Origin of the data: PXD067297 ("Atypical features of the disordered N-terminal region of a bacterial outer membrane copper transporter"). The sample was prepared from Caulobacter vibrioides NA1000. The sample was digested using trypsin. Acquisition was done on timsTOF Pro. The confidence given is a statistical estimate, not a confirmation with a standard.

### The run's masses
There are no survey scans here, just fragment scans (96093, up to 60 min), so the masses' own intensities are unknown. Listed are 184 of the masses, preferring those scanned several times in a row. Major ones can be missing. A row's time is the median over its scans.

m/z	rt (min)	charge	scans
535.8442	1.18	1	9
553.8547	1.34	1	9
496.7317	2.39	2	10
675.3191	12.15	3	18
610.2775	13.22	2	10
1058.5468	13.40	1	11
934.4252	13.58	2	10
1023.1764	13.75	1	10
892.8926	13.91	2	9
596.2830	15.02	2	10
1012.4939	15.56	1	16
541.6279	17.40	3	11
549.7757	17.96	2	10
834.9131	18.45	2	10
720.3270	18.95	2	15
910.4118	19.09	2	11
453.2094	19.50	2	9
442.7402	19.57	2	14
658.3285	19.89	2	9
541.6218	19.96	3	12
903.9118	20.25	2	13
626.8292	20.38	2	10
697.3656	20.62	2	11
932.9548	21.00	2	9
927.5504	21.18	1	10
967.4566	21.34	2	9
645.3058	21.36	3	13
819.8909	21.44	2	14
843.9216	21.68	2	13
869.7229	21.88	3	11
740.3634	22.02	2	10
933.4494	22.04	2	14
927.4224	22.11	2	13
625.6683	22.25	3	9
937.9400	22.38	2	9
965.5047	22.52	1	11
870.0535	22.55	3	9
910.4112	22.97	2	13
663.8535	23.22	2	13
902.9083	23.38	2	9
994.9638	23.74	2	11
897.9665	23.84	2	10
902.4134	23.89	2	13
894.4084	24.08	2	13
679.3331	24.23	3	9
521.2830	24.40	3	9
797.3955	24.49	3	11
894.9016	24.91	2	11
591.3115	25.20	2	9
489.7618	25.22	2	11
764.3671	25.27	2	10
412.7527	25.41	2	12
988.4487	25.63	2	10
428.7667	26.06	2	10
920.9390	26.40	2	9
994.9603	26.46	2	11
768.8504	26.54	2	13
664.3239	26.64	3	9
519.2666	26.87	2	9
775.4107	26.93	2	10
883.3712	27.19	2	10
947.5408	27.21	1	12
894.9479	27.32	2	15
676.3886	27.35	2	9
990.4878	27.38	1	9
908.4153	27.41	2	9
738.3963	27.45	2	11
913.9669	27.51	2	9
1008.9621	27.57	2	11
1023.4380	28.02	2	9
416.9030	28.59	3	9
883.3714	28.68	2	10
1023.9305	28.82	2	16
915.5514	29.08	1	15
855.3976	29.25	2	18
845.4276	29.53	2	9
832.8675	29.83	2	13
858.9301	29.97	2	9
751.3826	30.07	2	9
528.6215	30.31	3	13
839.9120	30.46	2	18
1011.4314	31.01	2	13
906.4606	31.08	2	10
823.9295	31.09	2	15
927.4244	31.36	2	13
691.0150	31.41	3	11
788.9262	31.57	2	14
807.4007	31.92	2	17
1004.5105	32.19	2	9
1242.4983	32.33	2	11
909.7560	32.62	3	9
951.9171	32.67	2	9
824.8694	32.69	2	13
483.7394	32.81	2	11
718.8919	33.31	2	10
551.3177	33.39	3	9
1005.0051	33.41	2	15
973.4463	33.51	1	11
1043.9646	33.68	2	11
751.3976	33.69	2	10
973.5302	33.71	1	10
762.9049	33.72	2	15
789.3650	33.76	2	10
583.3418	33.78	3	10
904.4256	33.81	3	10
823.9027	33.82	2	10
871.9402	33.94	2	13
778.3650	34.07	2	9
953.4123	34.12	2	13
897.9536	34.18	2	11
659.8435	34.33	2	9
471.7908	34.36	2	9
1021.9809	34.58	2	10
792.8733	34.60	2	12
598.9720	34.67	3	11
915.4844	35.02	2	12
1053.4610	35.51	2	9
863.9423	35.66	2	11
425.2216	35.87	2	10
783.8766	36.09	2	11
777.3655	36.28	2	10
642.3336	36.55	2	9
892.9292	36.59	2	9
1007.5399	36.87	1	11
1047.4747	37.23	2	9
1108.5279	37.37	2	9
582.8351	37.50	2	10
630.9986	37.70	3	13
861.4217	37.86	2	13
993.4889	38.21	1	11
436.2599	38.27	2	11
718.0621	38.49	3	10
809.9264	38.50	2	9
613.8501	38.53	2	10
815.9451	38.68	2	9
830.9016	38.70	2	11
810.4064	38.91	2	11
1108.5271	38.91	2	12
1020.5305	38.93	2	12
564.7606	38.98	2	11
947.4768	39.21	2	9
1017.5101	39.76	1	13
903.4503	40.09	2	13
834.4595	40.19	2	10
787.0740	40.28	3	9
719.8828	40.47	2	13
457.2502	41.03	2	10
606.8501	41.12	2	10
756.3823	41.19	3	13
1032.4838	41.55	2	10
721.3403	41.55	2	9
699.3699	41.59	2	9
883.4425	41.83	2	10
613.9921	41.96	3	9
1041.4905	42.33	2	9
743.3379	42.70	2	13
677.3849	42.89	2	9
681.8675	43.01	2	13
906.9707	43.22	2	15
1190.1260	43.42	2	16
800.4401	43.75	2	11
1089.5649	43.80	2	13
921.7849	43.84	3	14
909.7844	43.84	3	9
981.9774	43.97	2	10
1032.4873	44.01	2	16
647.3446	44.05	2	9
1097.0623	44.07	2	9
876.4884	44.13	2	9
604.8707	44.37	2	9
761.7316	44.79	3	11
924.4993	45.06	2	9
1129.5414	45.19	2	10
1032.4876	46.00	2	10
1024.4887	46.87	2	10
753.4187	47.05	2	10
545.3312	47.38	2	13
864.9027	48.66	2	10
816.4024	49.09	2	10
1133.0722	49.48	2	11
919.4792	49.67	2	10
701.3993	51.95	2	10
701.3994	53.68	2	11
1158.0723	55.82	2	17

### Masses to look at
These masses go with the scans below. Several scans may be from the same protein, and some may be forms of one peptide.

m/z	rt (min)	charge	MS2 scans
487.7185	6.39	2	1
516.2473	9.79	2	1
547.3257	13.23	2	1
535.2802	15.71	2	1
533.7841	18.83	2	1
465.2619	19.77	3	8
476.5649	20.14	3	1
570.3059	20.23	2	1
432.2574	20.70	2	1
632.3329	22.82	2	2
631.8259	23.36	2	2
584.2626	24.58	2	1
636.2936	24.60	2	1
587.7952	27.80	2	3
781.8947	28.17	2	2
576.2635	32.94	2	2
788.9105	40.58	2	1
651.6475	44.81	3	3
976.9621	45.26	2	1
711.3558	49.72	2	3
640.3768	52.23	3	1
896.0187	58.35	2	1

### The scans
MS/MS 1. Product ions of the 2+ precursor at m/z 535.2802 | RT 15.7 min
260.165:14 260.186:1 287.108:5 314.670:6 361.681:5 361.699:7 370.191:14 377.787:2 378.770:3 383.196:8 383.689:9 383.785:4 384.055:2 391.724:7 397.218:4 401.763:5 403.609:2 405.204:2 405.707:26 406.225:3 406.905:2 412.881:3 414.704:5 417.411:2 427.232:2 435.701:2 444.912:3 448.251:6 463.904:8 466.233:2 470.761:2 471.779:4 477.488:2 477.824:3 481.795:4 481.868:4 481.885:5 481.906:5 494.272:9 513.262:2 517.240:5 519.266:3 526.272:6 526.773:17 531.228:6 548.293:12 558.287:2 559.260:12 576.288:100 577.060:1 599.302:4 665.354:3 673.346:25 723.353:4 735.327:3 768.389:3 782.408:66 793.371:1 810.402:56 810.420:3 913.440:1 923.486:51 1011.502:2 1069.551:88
First choice: RTFGNPHIQ
Posterior probability: 98%
Other contenders: none
From: DUF3126 domain-containing protein (CCNA_02732, A0A0H3C9V5)
Peak assignments: 260.165: y2+ | 397.218: y3+ | 405.707: b7++ | 494.272: y4+ | 526.272: precursor-H2O++ | 526.773: precursor-NH3++ | 548.293: a5+ | 558.287: b5-H2O+ | 559.260: b5-NH3+ | 576.288: b5+ | 673.346: b6+ | 782.408: a7+ | 793.371: b7-NH3+ | 810.402: b7+ | 913.440: y8+ | 923.486: b8+ | 1069.551: precursor+

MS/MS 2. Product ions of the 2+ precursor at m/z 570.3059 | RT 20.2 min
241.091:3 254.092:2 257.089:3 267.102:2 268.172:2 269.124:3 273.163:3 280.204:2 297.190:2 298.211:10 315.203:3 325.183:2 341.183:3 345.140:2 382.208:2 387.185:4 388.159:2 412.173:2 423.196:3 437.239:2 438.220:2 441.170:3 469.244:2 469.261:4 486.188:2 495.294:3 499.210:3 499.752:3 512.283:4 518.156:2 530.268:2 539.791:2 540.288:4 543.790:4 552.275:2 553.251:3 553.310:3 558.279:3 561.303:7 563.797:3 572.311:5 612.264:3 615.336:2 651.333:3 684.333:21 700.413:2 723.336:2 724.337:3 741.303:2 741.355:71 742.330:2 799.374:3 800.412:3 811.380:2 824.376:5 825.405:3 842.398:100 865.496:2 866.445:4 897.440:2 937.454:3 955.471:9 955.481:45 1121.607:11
First choice: AILTGDGGPNPK
Posterior probability: 90%
Other contenders: none
From: Cell shape-determining protein MreC (mreC, B8H610)
Peak assignments: 269.124: internal-GPN | 280.204: b3-H2O+ | 298.211: b3+ | 341.183: y3-NH3+ | 387.185: internal-LTGD | 469.244: y10-H2O++ | 512.283: y5+ | 552.275: y6-NH3+ | 561.303: precursor-H2O++ | 684.333: y7+ | 723.336: y8-H2O+ | 724.337: y8-NH3+ | 741.355: y8+ | 824.376: y9-H2O+ | 842.398: y9+ | 955.481: y10+

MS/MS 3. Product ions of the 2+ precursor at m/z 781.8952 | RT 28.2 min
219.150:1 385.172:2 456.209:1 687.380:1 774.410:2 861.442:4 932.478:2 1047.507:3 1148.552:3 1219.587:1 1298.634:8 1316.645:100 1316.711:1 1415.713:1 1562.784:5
First choice: FVPATDASSNEGLVR
Posterior probability: 99%
Other contenders: none
From: 6-phosphogluconolactonase (pgl, Q9A6N1)
Peak assignments: 219.150: a2+ | 385.172: internal-PATD | 456.209: internal-PATDA | 687.380: y6+ | 774.410: y7+ | 861.442: y8+ | 932.478: y9+ | 1047.507: y10+ | 1148.552: y11+ | 1219.587: y12+ | 1298.634: y13-H2O+ | 1316.645: y13+ | 1415.713: y14+ | 1562.784: precursor+

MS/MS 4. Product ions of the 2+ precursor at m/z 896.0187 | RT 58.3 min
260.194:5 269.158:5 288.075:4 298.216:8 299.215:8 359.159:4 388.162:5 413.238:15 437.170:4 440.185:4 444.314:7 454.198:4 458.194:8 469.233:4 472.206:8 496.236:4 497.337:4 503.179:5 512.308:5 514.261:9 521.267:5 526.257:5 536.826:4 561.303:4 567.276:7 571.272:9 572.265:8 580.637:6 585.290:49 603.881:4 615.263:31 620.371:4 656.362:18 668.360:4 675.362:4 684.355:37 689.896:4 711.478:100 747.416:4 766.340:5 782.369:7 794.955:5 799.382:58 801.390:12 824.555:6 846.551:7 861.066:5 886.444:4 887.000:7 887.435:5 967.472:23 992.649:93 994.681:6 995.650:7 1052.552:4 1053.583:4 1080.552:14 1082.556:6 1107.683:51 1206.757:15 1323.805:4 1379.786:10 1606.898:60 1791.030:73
First choice: ALLDGDVDPALPVAAILK
Posterior probability: 99%
Other contenders: none
From: 6-phosphogluconolactonase (pgl, Q9A6N1)
Peak assignments: 260.194: y2+ | 298.216: b3+ | 413.238: b4+ | 444.314: y4+ | 567.276: b6-H2O+ | 585.290: b6+ | 603.881: y12++ | 656.362: a7+ | 684.355: b7+ | 689.896: y14++ | 711.478: y7+ | 747.416: y15++ | 794.955: y16-H2O++ | 799.382: b8+ | 824.555: y8+ | 887.000: precursor-H2O++ | 967.472: b10+ | 992.649: y10+ | 1080.552: b11+ | 1107.683: y11+ | 1206.757: y12+ | 1606.898: y16+ | 1791.030: precursor+

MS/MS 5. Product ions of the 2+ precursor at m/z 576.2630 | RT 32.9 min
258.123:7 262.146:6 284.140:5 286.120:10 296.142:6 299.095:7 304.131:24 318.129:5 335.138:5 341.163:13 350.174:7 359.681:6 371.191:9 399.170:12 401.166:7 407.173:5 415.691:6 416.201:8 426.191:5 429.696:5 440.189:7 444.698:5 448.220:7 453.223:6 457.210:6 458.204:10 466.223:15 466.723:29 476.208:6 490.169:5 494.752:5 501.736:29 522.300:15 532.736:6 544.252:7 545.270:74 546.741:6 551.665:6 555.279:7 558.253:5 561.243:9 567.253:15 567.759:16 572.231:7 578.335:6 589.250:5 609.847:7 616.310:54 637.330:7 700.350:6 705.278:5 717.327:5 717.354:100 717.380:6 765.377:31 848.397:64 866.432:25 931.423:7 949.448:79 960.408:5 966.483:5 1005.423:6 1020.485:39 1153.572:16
First choice: MATMTAPWDK
Posterior probability: 99%
Other contenders: none
From: 6-phosphogluconolactonase (pgl, Q9A6N1)
Peak assignments: 284.140: internal-PW | 286.120: b3-H2O+ | 304.131: b3+ | 350.174: y6-H2O++ | 399.170: internal-PWD | 415.691: y7-H2O++ | 448.220: y3+ | 466.223: y8-H2O++ | 501.736: y9-H2O++ | 545.270: y4+ | 567.253: precursor-H2O++ | 567.759: precursor-NH3++ | 589.250: b6-H2O+ | 616.310: y5+ | 717.354: y6+ | 848.397: y7+ | 931.423: y8-H2O+ | 949.448: y8+ | 1005.423: b9+ | 1020.485: y9+

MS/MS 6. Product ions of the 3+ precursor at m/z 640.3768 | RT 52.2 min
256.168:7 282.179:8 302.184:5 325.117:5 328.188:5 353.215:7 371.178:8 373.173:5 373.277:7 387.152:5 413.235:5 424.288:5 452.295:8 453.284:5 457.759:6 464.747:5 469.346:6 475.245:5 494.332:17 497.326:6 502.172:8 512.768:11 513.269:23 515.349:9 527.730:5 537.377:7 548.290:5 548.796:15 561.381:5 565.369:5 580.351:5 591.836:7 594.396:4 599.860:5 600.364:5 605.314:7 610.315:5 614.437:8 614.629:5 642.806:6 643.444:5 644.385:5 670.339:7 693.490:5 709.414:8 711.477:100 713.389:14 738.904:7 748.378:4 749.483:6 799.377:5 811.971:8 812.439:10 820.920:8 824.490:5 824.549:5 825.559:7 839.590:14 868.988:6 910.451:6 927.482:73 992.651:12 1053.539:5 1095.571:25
Relative to scan 4, the neutral mass is about 128.09 Da heavier. The peaks in common include that scan's y7+, y8+ and y10+. Shifted by that mass: that scan's b6+ to 713.389 (b7+ here), b7+ to 812.439 (b8+ here), b8+ to 927.482 (b9+ here), b10+ to 1095.571 (b11+ here).
First choice: KALLDGDVDPALPVAAILK
Posterior probability: 90%
Other contenders: none
From: 6-phosphogluconolactonase (pgl, Q9A6N1)
Peak assignments: 282.179: internal-PAL | 373.277: y3+ | 387.152: internal-DGDV | 512.768: b10++ | 515.349: y5+ | 548.290: b11++ | 565.369: internal-PVAAIL | 580.351: b6-H2O+ | 711.477: y7+ | 713.389: b7+ | 738.904: y15-NH3++ | 812.439: b8+ | 824.549: y8+ | 910.451: b9-NH3+ | 927.482: b9+ | 992.651: y10+ | 1095.571: b11+

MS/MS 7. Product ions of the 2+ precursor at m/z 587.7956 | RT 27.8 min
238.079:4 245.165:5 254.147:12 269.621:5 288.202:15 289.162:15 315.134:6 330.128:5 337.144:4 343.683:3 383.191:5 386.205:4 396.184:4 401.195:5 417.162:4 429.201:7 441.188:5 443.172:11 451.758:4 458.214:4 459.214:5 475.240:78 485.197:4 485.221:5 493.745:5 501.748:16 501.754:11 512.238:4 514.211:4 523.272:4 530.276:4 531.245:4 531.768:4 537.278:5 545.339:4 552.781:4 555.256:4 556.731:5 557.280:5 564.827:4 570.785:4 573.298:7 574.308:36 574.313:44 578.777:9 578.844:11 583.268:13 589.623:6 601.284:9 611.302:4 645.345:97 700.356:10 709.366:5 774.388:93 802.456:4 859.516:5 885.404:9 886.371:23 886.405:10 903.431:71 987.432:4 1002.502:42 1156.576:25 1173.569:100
First choice: ATVEEAVWNR
Posterior probability: 99%
Other contenders: none
From: Glucose-6-phosphate 1-dehydrogenase (zwf, A0A0H3C940)
Peak assignments: 254.147: b3-H2O+ | 289.162: y2+ | 330.128: internal-EEA | 383.191: b4-H2O+ | 429.201: internal-VEEA | 458.214: y3-NH3+ | 475.240: y3+ | 501.754: y8++ | 512.238: b5-H2O+ | 557.280: y4-NH3+ | 574.308: y4+ | 583.268: b6-H2O+ | 601.284: b6+ | 645.345: y5+ | 700.356: b7+ | 774.388: y6+ | 886.405: y7-NH3+ | 903.431: y7+ | 1002.502: y8+

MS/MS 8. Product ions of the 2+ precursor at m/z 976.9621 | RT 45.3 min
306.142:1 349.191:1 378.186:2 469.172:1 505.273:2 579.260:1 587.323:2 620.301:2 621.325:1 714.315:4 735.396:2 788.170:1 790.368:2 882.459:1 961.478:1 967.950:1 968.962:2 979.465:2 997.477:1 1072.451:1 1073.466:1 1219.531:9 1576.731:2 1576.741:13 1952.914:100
First choice: ASFAPLFFDGVSHDESAR
Posterior probability: 90%
Other contenders: none
From: 6-phosphogluconolactonase (pgl, Q9A6N1)
Peak assignments: 306.142: b3+ | 587.323: b6+ | 714.315: y6+ | 967.950: precursor-H2O++ | 1072.451: y10+ | 1219.531: y11+ | 1576.741: y14+ | 1952.914: precursor+

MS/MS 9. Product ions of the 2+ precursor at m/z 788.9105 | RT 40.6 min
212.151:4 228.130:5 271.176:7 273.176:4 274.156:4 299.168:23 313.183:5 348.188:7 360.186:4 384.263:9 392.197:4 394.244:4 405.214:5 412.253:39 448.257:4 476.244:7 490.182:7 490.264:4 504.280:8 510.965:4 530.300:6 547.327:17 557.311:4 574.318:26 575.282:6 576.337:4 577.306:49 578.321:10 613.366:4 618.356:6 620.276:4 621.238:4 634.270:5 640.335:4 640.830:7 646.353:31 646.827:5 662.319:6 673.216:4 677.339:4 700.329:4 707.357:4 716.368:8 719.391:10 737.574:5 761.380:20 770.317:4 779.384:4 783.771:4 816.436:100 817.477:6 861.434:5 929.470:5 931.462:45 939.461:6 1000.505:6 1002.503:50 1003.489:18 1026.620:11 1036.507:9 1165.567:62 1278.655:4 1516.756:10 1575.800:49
First choice: AVGALYADPAAPFTGR
Posterior probability: 99%
Other contenders: none
From: Pilus assembly ATPase CpaE (cpaE, A0A0H3CAK9)
Peak assignments: 271.176: a4+ | 299.168: b4+ | 348.188: internal-ALY | 394.244: b5-H2O+ | 405.214: internal-GALY | 412.253: b5+ | 557.311: b6-H2O+ | 577.306: y5+ | 618.356: a7+ | 646.353: b7+ | 719.391: y7+ | 761.380: b8+ | 816.436: y8+ | 929.470: b10+ | 931.462: y9+ | 1000.505: b11+ | 1002.503: y10+ | 1165.567: y11+ | 1278.655: y12+

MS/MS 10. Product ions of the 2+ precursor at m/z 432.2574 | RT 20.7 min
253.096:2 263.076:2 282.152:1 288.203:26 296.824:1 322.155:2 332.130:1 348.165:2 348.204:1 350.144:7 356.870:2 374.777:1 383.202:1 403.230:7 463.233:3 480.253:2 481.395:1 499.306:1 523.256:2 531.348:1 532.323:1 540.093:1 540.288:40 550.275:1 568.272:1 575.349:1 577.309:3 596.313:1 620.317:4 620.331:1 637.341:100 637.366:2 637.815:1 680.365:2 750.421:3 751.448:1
First choice: LLPHDLR
Posterior probability: 99%
Other contenders: none
From: Glucose-6-phosphate 1-dehydrogenase (zwf, A0A0H3C940)
Peak assignments: 288.203: y2+ | 348.204: internal-LPH | 350.144: internal-PHD | 403.230: y3+ | 463.233: internal-LPHD | 540.288: y4+ | 620.317: y5-NH3+ | 637.341: y5+ | 750.421: y6+

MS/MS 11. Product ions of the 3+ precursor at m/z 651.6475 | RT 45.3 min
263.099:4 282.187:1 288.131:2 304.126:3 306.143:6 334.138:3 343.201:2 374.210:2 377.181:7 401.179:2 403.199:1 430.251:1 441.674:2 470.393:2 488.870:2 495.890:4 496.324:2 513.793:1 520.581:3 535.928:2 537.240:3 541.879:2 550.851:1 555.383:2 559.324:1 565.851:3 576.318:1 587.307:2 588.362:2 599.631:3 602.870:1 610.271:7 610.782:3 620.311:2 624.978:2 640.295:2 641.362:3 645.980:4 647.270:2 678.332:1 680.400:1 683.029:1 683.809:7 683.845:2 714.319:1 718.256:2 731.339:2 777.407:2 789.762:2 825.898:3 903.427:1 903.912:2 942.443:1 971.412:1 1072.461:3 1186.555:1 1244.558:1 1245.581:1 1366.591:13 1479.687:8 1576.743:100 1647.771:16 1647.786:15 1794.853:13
Same neutral mass as scan 8, in a different charge state and at about the same time. The peaks in common include that scan's b3+, y6+, y10+ and y14+.
First choice: ASFAPLFFDGVSHDESAR
Posterior probability: 90%
Other contenders: none
From: 6-phosphogluconolactonase (pgl, Q9A6N1)
Peak assignments: 288.131: b3-H2O+ | 306.143: b3+ | 377.181: b4+ | 401.179: y7++ | 403.199: internal-SFAP | 610.271: y11++ | 620.311: internal-PLFFD | 645.980: precursor-NH3+++ | 683.809: y12++ | 714.319: y6+ | 731.339: y13-H2O++ | 1072.461: y10+ | 1366.591: y12+ | 1479.687: y13+ | 1576.743: y14+ | 1647.771: y15+ | 1794.853: y16+

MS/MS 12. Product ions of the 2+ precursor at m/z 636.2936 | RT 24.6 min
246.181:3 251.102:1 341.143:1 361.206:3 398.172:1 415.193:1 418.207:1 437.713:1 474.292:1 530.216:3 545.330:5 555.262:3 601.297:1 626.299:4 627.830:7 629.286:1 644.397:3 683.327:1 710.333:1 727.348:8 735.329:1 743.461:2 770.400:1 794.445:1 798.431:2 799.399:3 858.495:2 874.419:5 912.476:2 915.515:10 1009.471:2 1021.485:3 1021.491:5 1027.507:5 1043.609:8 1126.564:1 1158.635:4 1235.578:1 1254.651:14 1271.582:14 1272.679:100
First choice: SYFFTAHENR
Posterior probability: 90%
Other contenders: none
From: Cell shape-determining protein MreC (mreC, B8H610)
Peak assignments: 251.102: b2+ | 398.172: b3+ | 418.207: y3+ | 437.713: y7++ | 555.262: y4+ | 626.299: y5+ | 727.348: y6+ | 874.419: y7+ | 1021.485: y8+ | 1271.582: precursor+
Probable co-eluting peptide: NDKGDVVALDVK (2+, m/z 636.84): 246.181: y2+ | 361.206: y3+ | 415.193: b4+ | 474.292: y4+ | 530.216: b5+ | 545.330: y5+ | 629.286: b6+ | 644.397: y6+ | 743.461: y7+ | 799.399: b8+ | 858.495: y8+ | 912.476: b9+ | 915.515: y9+ | 1027.507: b10+ | 1043.609: y10+ | 1158.635: y11+

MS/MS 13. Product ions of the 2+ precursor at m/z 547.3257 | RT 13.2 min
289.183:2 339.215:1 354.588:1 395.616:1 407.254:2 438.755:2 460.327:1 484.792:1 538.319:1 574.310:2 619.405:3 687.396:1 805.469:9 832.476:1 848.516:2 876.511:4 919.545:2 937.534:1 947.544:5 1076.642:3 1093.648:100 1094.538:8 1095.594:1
First choice: RHLLVGEAAK
Posterior probability: 99%
Other contenders: none
From: 6-phosphogluconolactonase (pgl, Q9A6N1)
Peak assignments: 289.183: y3+ | 407.254: b3+ | 438.755: b8++ | 538.319: precursor-H2O++ | 574.310: y6+ | 619.405: b5+ | 687.396: y7+ | 805.469: b7+ | 848.516: a8+ | 876.511: b8+ | 919.545: y9-H2O+ | 937.534: y9+ | 947.544: b9+ | 1093.648: precursor+

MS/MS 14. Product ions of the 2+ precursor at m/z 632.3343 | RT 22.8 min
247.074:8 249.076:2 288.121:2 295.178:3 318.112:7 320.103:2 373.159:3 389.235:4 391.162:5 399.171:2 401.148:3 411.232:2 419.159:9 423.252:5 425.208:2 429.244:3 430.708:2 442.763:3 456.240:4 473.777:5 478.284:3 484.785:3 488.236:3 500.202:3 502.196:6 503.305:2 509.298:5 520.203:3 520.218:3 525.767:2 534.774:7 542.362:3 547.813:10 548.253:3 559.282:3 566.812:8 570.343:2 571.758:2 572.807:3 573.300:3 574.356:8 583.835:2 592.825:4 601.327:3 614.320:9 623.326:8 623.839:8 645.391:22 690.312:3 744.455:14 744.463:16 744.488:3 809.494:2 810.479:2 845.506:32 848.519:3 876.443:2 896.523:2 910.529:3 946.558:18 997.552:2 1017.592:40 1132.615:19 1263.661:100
First choice: MDATTVAK[Carbamidomethyl]LEK
Posterior probability: 75%
Other contenders: none
From: DUF3126 domain-containing protein (CCNA_02732, A0A0H3C9V5), if the peptide is right
Peak assignments: 247.074: b2+ | 288.121: internal-DAT | 318.112: b3+ | 389.235: y3+ | 391.162: a4+ | 401.148: b4-H2O+ | 419.159: b4+ | 423.252: y7++ | 473.777: y8++ | 502.196: b5-H2O+ | 509.298: y9++ | 520.203: b5+ | 559.282: b10++ | 566.812: y10++ | 574.356: y4+ | 623.326: precursor-H2O++ | 645.391: y5+ | 690.312: b7+ | 744.463: y6+ | 845.506: y7+ | 946.558: y8+ | 1017.592: y9+ | 1132.615: y10+ | 1263.661: precursor+

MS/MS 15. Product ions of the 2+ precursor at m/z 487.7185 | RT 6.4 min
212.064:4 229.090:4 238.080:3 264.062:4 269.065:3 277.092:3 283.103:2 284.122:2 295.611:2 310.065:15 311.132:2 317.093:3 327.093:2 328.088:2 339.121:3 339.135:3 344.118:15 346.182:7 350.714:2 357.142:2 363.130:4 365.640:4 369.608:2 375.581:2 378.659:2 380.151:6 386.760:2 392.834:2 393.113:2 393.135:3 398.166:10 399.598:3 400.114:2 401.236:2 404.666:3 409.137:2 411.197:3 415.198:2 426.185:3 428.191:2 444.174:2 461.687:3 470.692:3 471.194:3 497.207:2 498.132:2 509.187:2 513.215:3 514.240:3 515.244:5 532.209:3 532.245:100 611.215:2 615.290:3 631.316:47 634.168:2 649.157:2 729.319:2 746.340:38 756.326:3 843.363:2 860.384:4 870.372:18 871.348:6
First choice: NNDVGENGR
Posterior probability: 99%
Other contenders: none
From: Glucose-6-phosphate 1-dehydrogenase (zwf, A0A0H3C940)
Peak assignments: 212.064: b2-NH3+ | 229.090: b2+ | 327.093: b3-NH3+ | 344.118: b3+ | 346.182: y3+ | 514.240: y5-H2O+ | 532.245: y5+ | 631.316: y6+ | 729.319: y7-NH3+ | 746.340: y7+ | 843.363: y8-NH3+ | 860.384: y8+

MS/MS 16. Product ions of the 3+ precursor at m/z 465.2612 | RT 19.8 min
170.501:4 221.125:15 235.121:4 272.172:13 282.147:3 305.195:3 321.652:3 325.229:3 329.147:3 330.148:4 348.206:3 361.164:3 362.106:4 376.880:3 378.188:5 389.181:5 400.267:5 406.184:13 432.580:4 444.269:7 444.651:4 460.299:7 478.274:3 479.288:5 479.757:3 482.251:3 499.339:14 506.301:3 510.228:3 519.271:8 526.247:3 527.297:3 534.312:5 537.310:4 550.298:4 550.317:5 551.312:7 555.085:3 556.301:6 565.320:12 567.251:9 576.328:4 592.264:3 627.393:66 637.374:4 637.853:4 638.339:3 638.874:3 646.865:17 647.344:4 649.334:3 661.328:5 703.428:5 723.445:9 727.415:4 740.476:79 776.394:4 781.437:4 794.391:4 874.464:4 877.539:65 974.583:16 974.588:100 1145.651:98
First choice: TFGNPHIQVKPR
Posterior probability: 99%
Other contenders: none
From: DUF3126 domain-containing protein (CCNA_02732, A0A0H3C9V5)
Peak assignments: 221.125: a2+ | 235.121: internal-PH | 272.172: y2+ | 400.267: y3+ | 406.184: internal-GNPH | 478.274: internal-HIQV | 479.288: y8-NH3++ | 499.339: y4+ | 627.393: y5+ | 646.865: y11++ | 703.428: internal-PHIQVK | 723.445: y6-NH3+ | 740.476: y6+ | 877.539: y7+ | 974.588: y8+ | 1145.651: y10+

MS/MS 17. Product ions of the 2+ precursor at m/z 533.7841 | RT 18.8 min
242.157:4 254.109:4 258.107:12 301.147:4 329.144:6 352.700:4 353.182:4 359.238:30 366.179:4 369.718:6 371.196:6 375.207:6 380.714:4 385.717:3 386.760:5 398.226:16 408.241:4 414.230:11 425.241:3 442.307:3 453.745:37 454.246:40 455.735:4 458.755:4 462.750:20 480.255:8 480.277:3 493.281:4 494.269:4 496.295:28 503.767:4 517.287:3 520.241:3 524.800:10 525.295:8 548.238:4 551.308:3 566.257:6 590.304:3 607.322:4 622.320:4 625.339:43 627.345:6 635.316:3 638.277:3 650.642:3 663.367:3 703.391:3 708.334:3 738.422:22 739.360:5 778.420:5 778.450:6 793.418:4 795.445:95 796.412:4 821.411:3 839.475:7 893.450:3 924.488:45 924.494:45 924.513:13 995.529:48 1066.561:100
First choice: AAEGLEHLAR
Posterior probability: 99%
Other contenders: none
From: Pilus assembly ATPase CpaE (cpaE, A0A0H3CAK9)
Peak assignments: 254.109: b3-H2O+ | 258.107: internal-AEG | 301.147: a4+ | 329.144: b4+ | 359.238: y3+ | 369.718: y6++ | 398.226: y7++ | 453.745: y8-H2O++ | 454.246: y8-H2O++ M+1 | 462.750: y8++ | 496.295: y4+ | 607.322: y5-H2O+ | 625.339: y5+ | 708.334: b7+ | 738.422: y6+ | 778.420: y7-NH3+ | 793.418: a8+ | 795.445: y7+ | 821.411: b8+ | 924.488: y8+ | 995.529: y9+ | 1066.561: precursor+

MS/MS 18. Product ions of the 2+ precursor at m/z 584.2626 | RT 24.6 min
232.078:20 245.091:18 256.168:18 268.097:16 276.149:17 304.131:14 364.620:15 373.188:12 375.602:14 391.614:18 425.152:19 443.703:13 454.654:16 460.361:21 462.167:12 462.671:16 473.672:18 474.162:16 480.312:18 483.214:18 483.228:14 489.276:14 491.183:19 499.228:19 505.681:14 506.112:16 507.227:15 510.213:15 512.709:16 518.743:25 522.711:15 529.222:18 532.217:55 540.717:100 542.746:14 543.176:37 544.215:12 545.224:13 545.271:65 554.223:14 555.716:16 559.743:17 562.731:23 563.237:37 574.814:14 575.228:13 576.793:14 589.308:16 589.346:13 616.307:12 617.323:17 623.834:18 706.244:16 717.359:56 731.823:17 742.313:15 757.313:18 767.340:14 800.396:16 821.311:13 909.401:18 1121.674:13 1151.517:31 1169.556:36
Against scan 5, the neutral mass is about 16.00 Da heavier. The peaks in common include that scan's b3+, y4+, y5+ and y6+.
First choice: MATM[Oxidation]TAPWDK
Posterior probability: 90%
Other contenders: none
From: 6-phosphogluconolactonase (pgl, Q9A6N1)
Peak assignments: 304.131: b3+ | 483.228: y8++ | 518.743: y9++ | 545.271: y4+ | 616.307: y5+ | 717.359: y6+ | 800.396: y7-CH4SO+

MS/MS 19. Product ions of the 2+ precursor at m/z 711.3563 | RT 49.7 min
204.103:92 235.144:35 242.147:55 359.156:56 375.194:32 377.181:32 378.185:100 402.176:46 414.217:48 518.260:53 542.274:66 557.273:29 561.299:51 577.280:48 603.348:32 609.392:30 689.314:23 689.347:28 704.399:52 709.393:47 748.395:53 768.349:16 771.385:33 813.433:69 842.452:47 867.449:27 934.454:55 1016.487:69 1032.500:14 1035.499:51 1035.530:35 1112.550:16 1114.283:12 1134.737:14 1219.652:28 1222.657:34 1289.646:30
First choice: unknown

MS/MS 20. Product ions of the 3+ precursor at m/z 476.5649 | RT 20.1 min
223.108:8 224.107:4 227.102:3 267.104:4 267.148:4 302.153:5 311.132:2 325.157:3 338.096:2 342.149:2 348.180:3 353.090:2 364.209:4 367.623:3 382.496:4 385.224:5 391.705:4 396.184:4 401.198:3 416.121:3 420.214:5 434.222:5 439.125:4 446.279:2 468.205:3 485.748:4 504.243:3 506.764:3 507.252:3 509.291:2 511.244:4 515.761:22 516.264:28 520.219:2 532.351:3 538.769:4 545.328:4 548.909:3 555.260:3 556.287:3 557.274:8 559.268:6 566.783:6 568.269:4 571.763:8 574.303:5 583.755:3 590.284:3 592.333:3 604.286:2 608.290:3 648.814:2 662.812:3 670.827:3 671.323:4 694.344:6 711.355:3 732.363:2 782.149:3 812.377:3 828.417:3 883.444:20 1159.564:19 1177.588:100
Against scan 12, this peptide measures about 156.10 Da heavier. Moved by the same mass, divided by the ion's charge: that scan's y3+ to 574.303 (y4+ here), y4+ to 711.355 (y5+ here), y6+ to 883.444 (y7+ here), y7++ to 515.761 (y8++ here), y8+ to 1177.588 (y9+ here).
First choice: SYFFTAHENRR
Posterior probability: 99%
Other contenders: none
From: Cell shape-determining protein MreC (mreC, B8H610)
Peak assignments: 223.108: a2+ | 391.705: y6++ | 506.764: y8-H2O++ | 507.252: y8-NH3++ | 515.761: y8++ | 516.264: y8++ M+1 | 556.287: y4-H2O+ | 557.274: y4-NH3+ | 574.303: y4+ | 670.827: y10++ | 694.344: y5-NH3+ | 711.355: y5+ | 883.444: y7+ | 1159.564: y9-H2O+ | 1177.588: y9+

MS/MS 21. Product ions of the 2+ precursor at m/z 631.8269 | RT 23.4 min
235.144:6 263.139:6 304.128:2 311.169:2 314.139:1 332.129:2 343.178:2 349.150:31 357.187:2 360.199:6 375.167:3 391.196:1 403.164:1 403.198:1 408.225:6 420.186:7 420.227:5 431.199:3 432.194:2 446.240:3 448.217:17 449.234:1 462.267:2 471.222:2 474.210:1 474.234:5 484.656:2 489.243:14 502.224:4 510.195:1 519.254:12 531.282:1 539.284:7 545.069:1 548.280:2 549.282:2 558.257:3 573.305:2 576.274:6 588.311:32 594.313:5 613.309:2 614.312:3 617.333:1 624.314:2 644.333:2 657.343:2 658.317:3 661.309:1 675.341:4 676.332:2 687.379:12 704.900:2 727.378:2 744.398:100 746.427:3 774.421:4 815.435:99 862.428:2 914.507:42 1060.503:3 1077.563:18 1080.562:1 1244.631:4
First choice: GQYVAGVVEGGAR
Posterior probability: 99%
Other contenders: none
From: Glucose-6-phosphate 1-dehydrogenase (zwf, A0A0H3C940)
Peak assignments: 235.144: internal-YV-CO | 263.139: internal-YV | 332.129: b3-NH3+ | 343.178: y4-NH3+ | 349.150: b3+ | 360.199: y4+ | 391.196: internal-QYV | 408.225: y9++ | 431.199: b4-NH3+ | 448.217: b4+ | 471.222: y5-H2O+ | 489.243: y5+ | 502.224: b5-NH3+ | 519.254: b5+ | 539.284: y11++ | 548.280: a6+ | 558.257: b6-H2O+ | 576.274: b6+ | 588.311: y6+ | 594.313: y12-H2O++ | 657.343: b7-H2O+ | 658.317: b7-NH3+ | 675.341: b7+ | 687.379: y7+ | 727.378: y8-NH3+ | 744.398: y8+ | 774.421: b8+ | 815.435: y9+ | 914.507: y10+ | 1077.563: y11+

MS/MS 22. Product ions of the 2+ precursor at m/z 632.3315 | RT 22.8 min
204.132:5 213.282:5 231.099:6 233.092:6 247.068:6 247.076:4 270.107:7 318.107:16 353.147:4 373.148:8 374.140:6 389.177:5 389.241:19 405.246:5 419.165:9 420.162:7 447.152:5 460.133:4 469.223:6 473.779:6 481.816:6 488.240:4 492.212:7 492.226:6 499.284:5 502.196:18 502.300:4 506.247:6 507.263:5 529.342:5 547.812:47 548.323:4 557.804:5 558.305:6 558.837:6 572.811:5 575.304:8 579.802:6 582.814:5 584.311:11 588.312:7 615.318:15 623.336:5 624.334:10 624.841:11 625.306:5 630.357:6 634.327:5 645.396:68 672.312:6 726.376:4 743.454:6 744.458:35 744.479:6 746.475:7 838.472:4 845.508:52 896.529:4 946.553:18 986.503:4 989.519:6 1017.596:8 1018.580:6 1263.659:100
First choice: MDATTVAK[Carbamidomethyl]LEK
Posterior probability: 70%
Other contenders: none
From: DUF3126 domain-containing protein (CCNA_02732, A0A0H3C9V5), if the peptide is right
Peak assignments: 247.076: b2+ | 318.107: b3+ | 389.241: y3+ | 419.165: b4+ | 473.779: y8++ | 499.284: internal-AK[Carbamidomethyl]LE | 502.196: b5-H2O+ | 557.804: y10-H2O++ | 558.305: y10-NH3++ | 623.336: precursor-H2O++ | 645.396: y5+ | 672.312: b7-H2O+ | 744.458: y6+ | 845.508: y7+ | 946.553: y8+ | 1017.596: y9+ | 1263.659: precursor+

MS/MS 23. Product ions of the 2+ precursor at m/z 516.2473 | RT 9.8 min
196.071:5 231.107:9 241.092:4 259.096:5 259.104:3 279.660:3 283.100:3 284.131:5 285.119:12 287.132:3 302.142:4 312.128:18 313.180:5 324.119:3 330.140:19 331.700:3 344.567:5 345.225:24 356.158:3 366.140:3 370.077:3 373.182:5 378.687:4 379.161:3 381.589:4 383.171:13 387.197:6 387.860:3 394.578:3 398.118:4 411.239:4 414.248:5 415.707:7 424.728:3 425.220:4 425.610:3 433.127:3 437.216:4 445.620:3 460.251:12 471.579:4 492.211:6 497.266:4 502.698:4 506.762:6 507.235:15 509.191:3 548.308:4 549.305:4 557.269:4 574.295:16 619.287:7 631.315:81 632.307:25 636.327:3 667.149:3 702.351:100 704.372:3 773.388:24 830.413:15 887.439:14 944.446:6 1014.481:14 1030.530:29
First choice: SGGGAQSSPQR
Posterior probability: 99%
Other contenders: none
From: NlpC/P60-family cell wall-associated hydrolase (CCNA_02863, A0A0H3CA60)
Peak assignments: 231.107: a4+ | 241.092: b4-H2O+ | 259.104: b4+ | 287.132: internal-AQS | 312.128: b5-H2O+ | 330.140: b5+ | 378.687: y7-NH3++ | 387.197: y7++ | 415.707: y8++ | 507.235: precursor-H2O++ | 557.269: y5-NH3+ | 574.295: y5+ | 702.351: y6+ | 773.388: y7+ | 830.413: y8+ | 887.439: y9+ | 944.446: y10+

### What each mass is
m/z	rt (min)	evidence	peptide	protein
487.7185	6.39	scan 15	NNDVGENGR	zwf
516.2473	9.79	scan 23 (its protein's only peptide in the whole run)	SGGGAQSSPQR	NlpC/P60-family cell wall-associated hydrolase (A0A0H3CA60) (rests on one peptide)
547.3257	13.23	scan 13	RHLLVGEAAK	pgl
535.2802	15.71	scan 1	RTFGNPHIQ	DUF3126 domain-containing protein (A0A0H3C9V5)
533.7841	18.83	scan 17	AAEGLEHLAR	cpaE
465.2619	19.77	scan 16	TFGNPHIQVKPR	DUF3126 domain-containing protein (A0A0H3C9V5)
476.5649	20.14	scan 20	SYFFTAHENRR	mreC
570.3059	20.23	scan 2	AILTGDGGPNPK	mreC
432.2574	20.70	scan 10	LLPHDLR	zwf
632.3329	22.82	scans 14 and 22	MDATTVAK[Carbamidomethyl]LEK (uncertain)	DUF3126 domain-containing protein (A0A0H3C9V5), if the peptide is right
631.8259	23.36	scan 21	GQYVAGVVEGGAR	zwf
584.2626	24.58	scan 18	MATM[Oxidation]TAPWDK	pgl
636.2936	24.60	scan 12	SYFFTAHENR	mreC
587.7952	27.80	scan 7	ATVEEAVWNR	zwf
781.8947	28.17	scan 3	FVPATDASSNEGLVR	pgl
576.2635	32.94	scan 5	MATMTAPWDK	pgl
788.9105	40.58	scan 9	AVGALYADPAAPFTGR	cpaE
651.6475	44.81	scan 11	ASFAPLFFDGVSHDESAR	pgl
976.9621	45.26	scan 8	ASFAPLFFDGVSHDESAR	pgl
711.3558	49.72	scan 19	no label	-
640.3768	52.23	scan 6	KALLDGDVDPALPVAAILK	pgl
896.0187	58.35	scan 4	ALLDGDVDPALPVAAILK	pgl

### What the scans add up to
- Scans 1 and 16: 2 peptides of DUF3126 domain-containing protein (CCNA_02732, A0A0H3C9V5). These scans cover residues 15-27 of its 68 residues. Scans 14 and 22 may belong here too.
- Scans 2, 12 and 20: 3 peptides of Cell shape-determining protein MreC (mreC, B8H610). These scans cover residues 81-91 and 204-215 of its 346 residues.
- Scans 3, 4, 5, 6, 8, 11, 13 and 18: 6 peptides of 6-phosphogluconolactonase (pgl, Q9A6N1). These scans cover residues 56-65, 75-117 and 202-220 of its 232 residues.
- Scans 7, 10, 15 and 21: 4 peptides of Glucose-6-phosphate 1-dehydrogenase (zwf, A0A0H3C940). These scans cover residues 4-12, 41-47, 73-82 and 286-298 of its 487 residues.
- Scans 9 and 17: 2 peptides of Pilus assembly ATPase CpaE (cpaE, A0A0H3CAK9). These scans cover residues 243-258 and 485-494 of its 517 residues.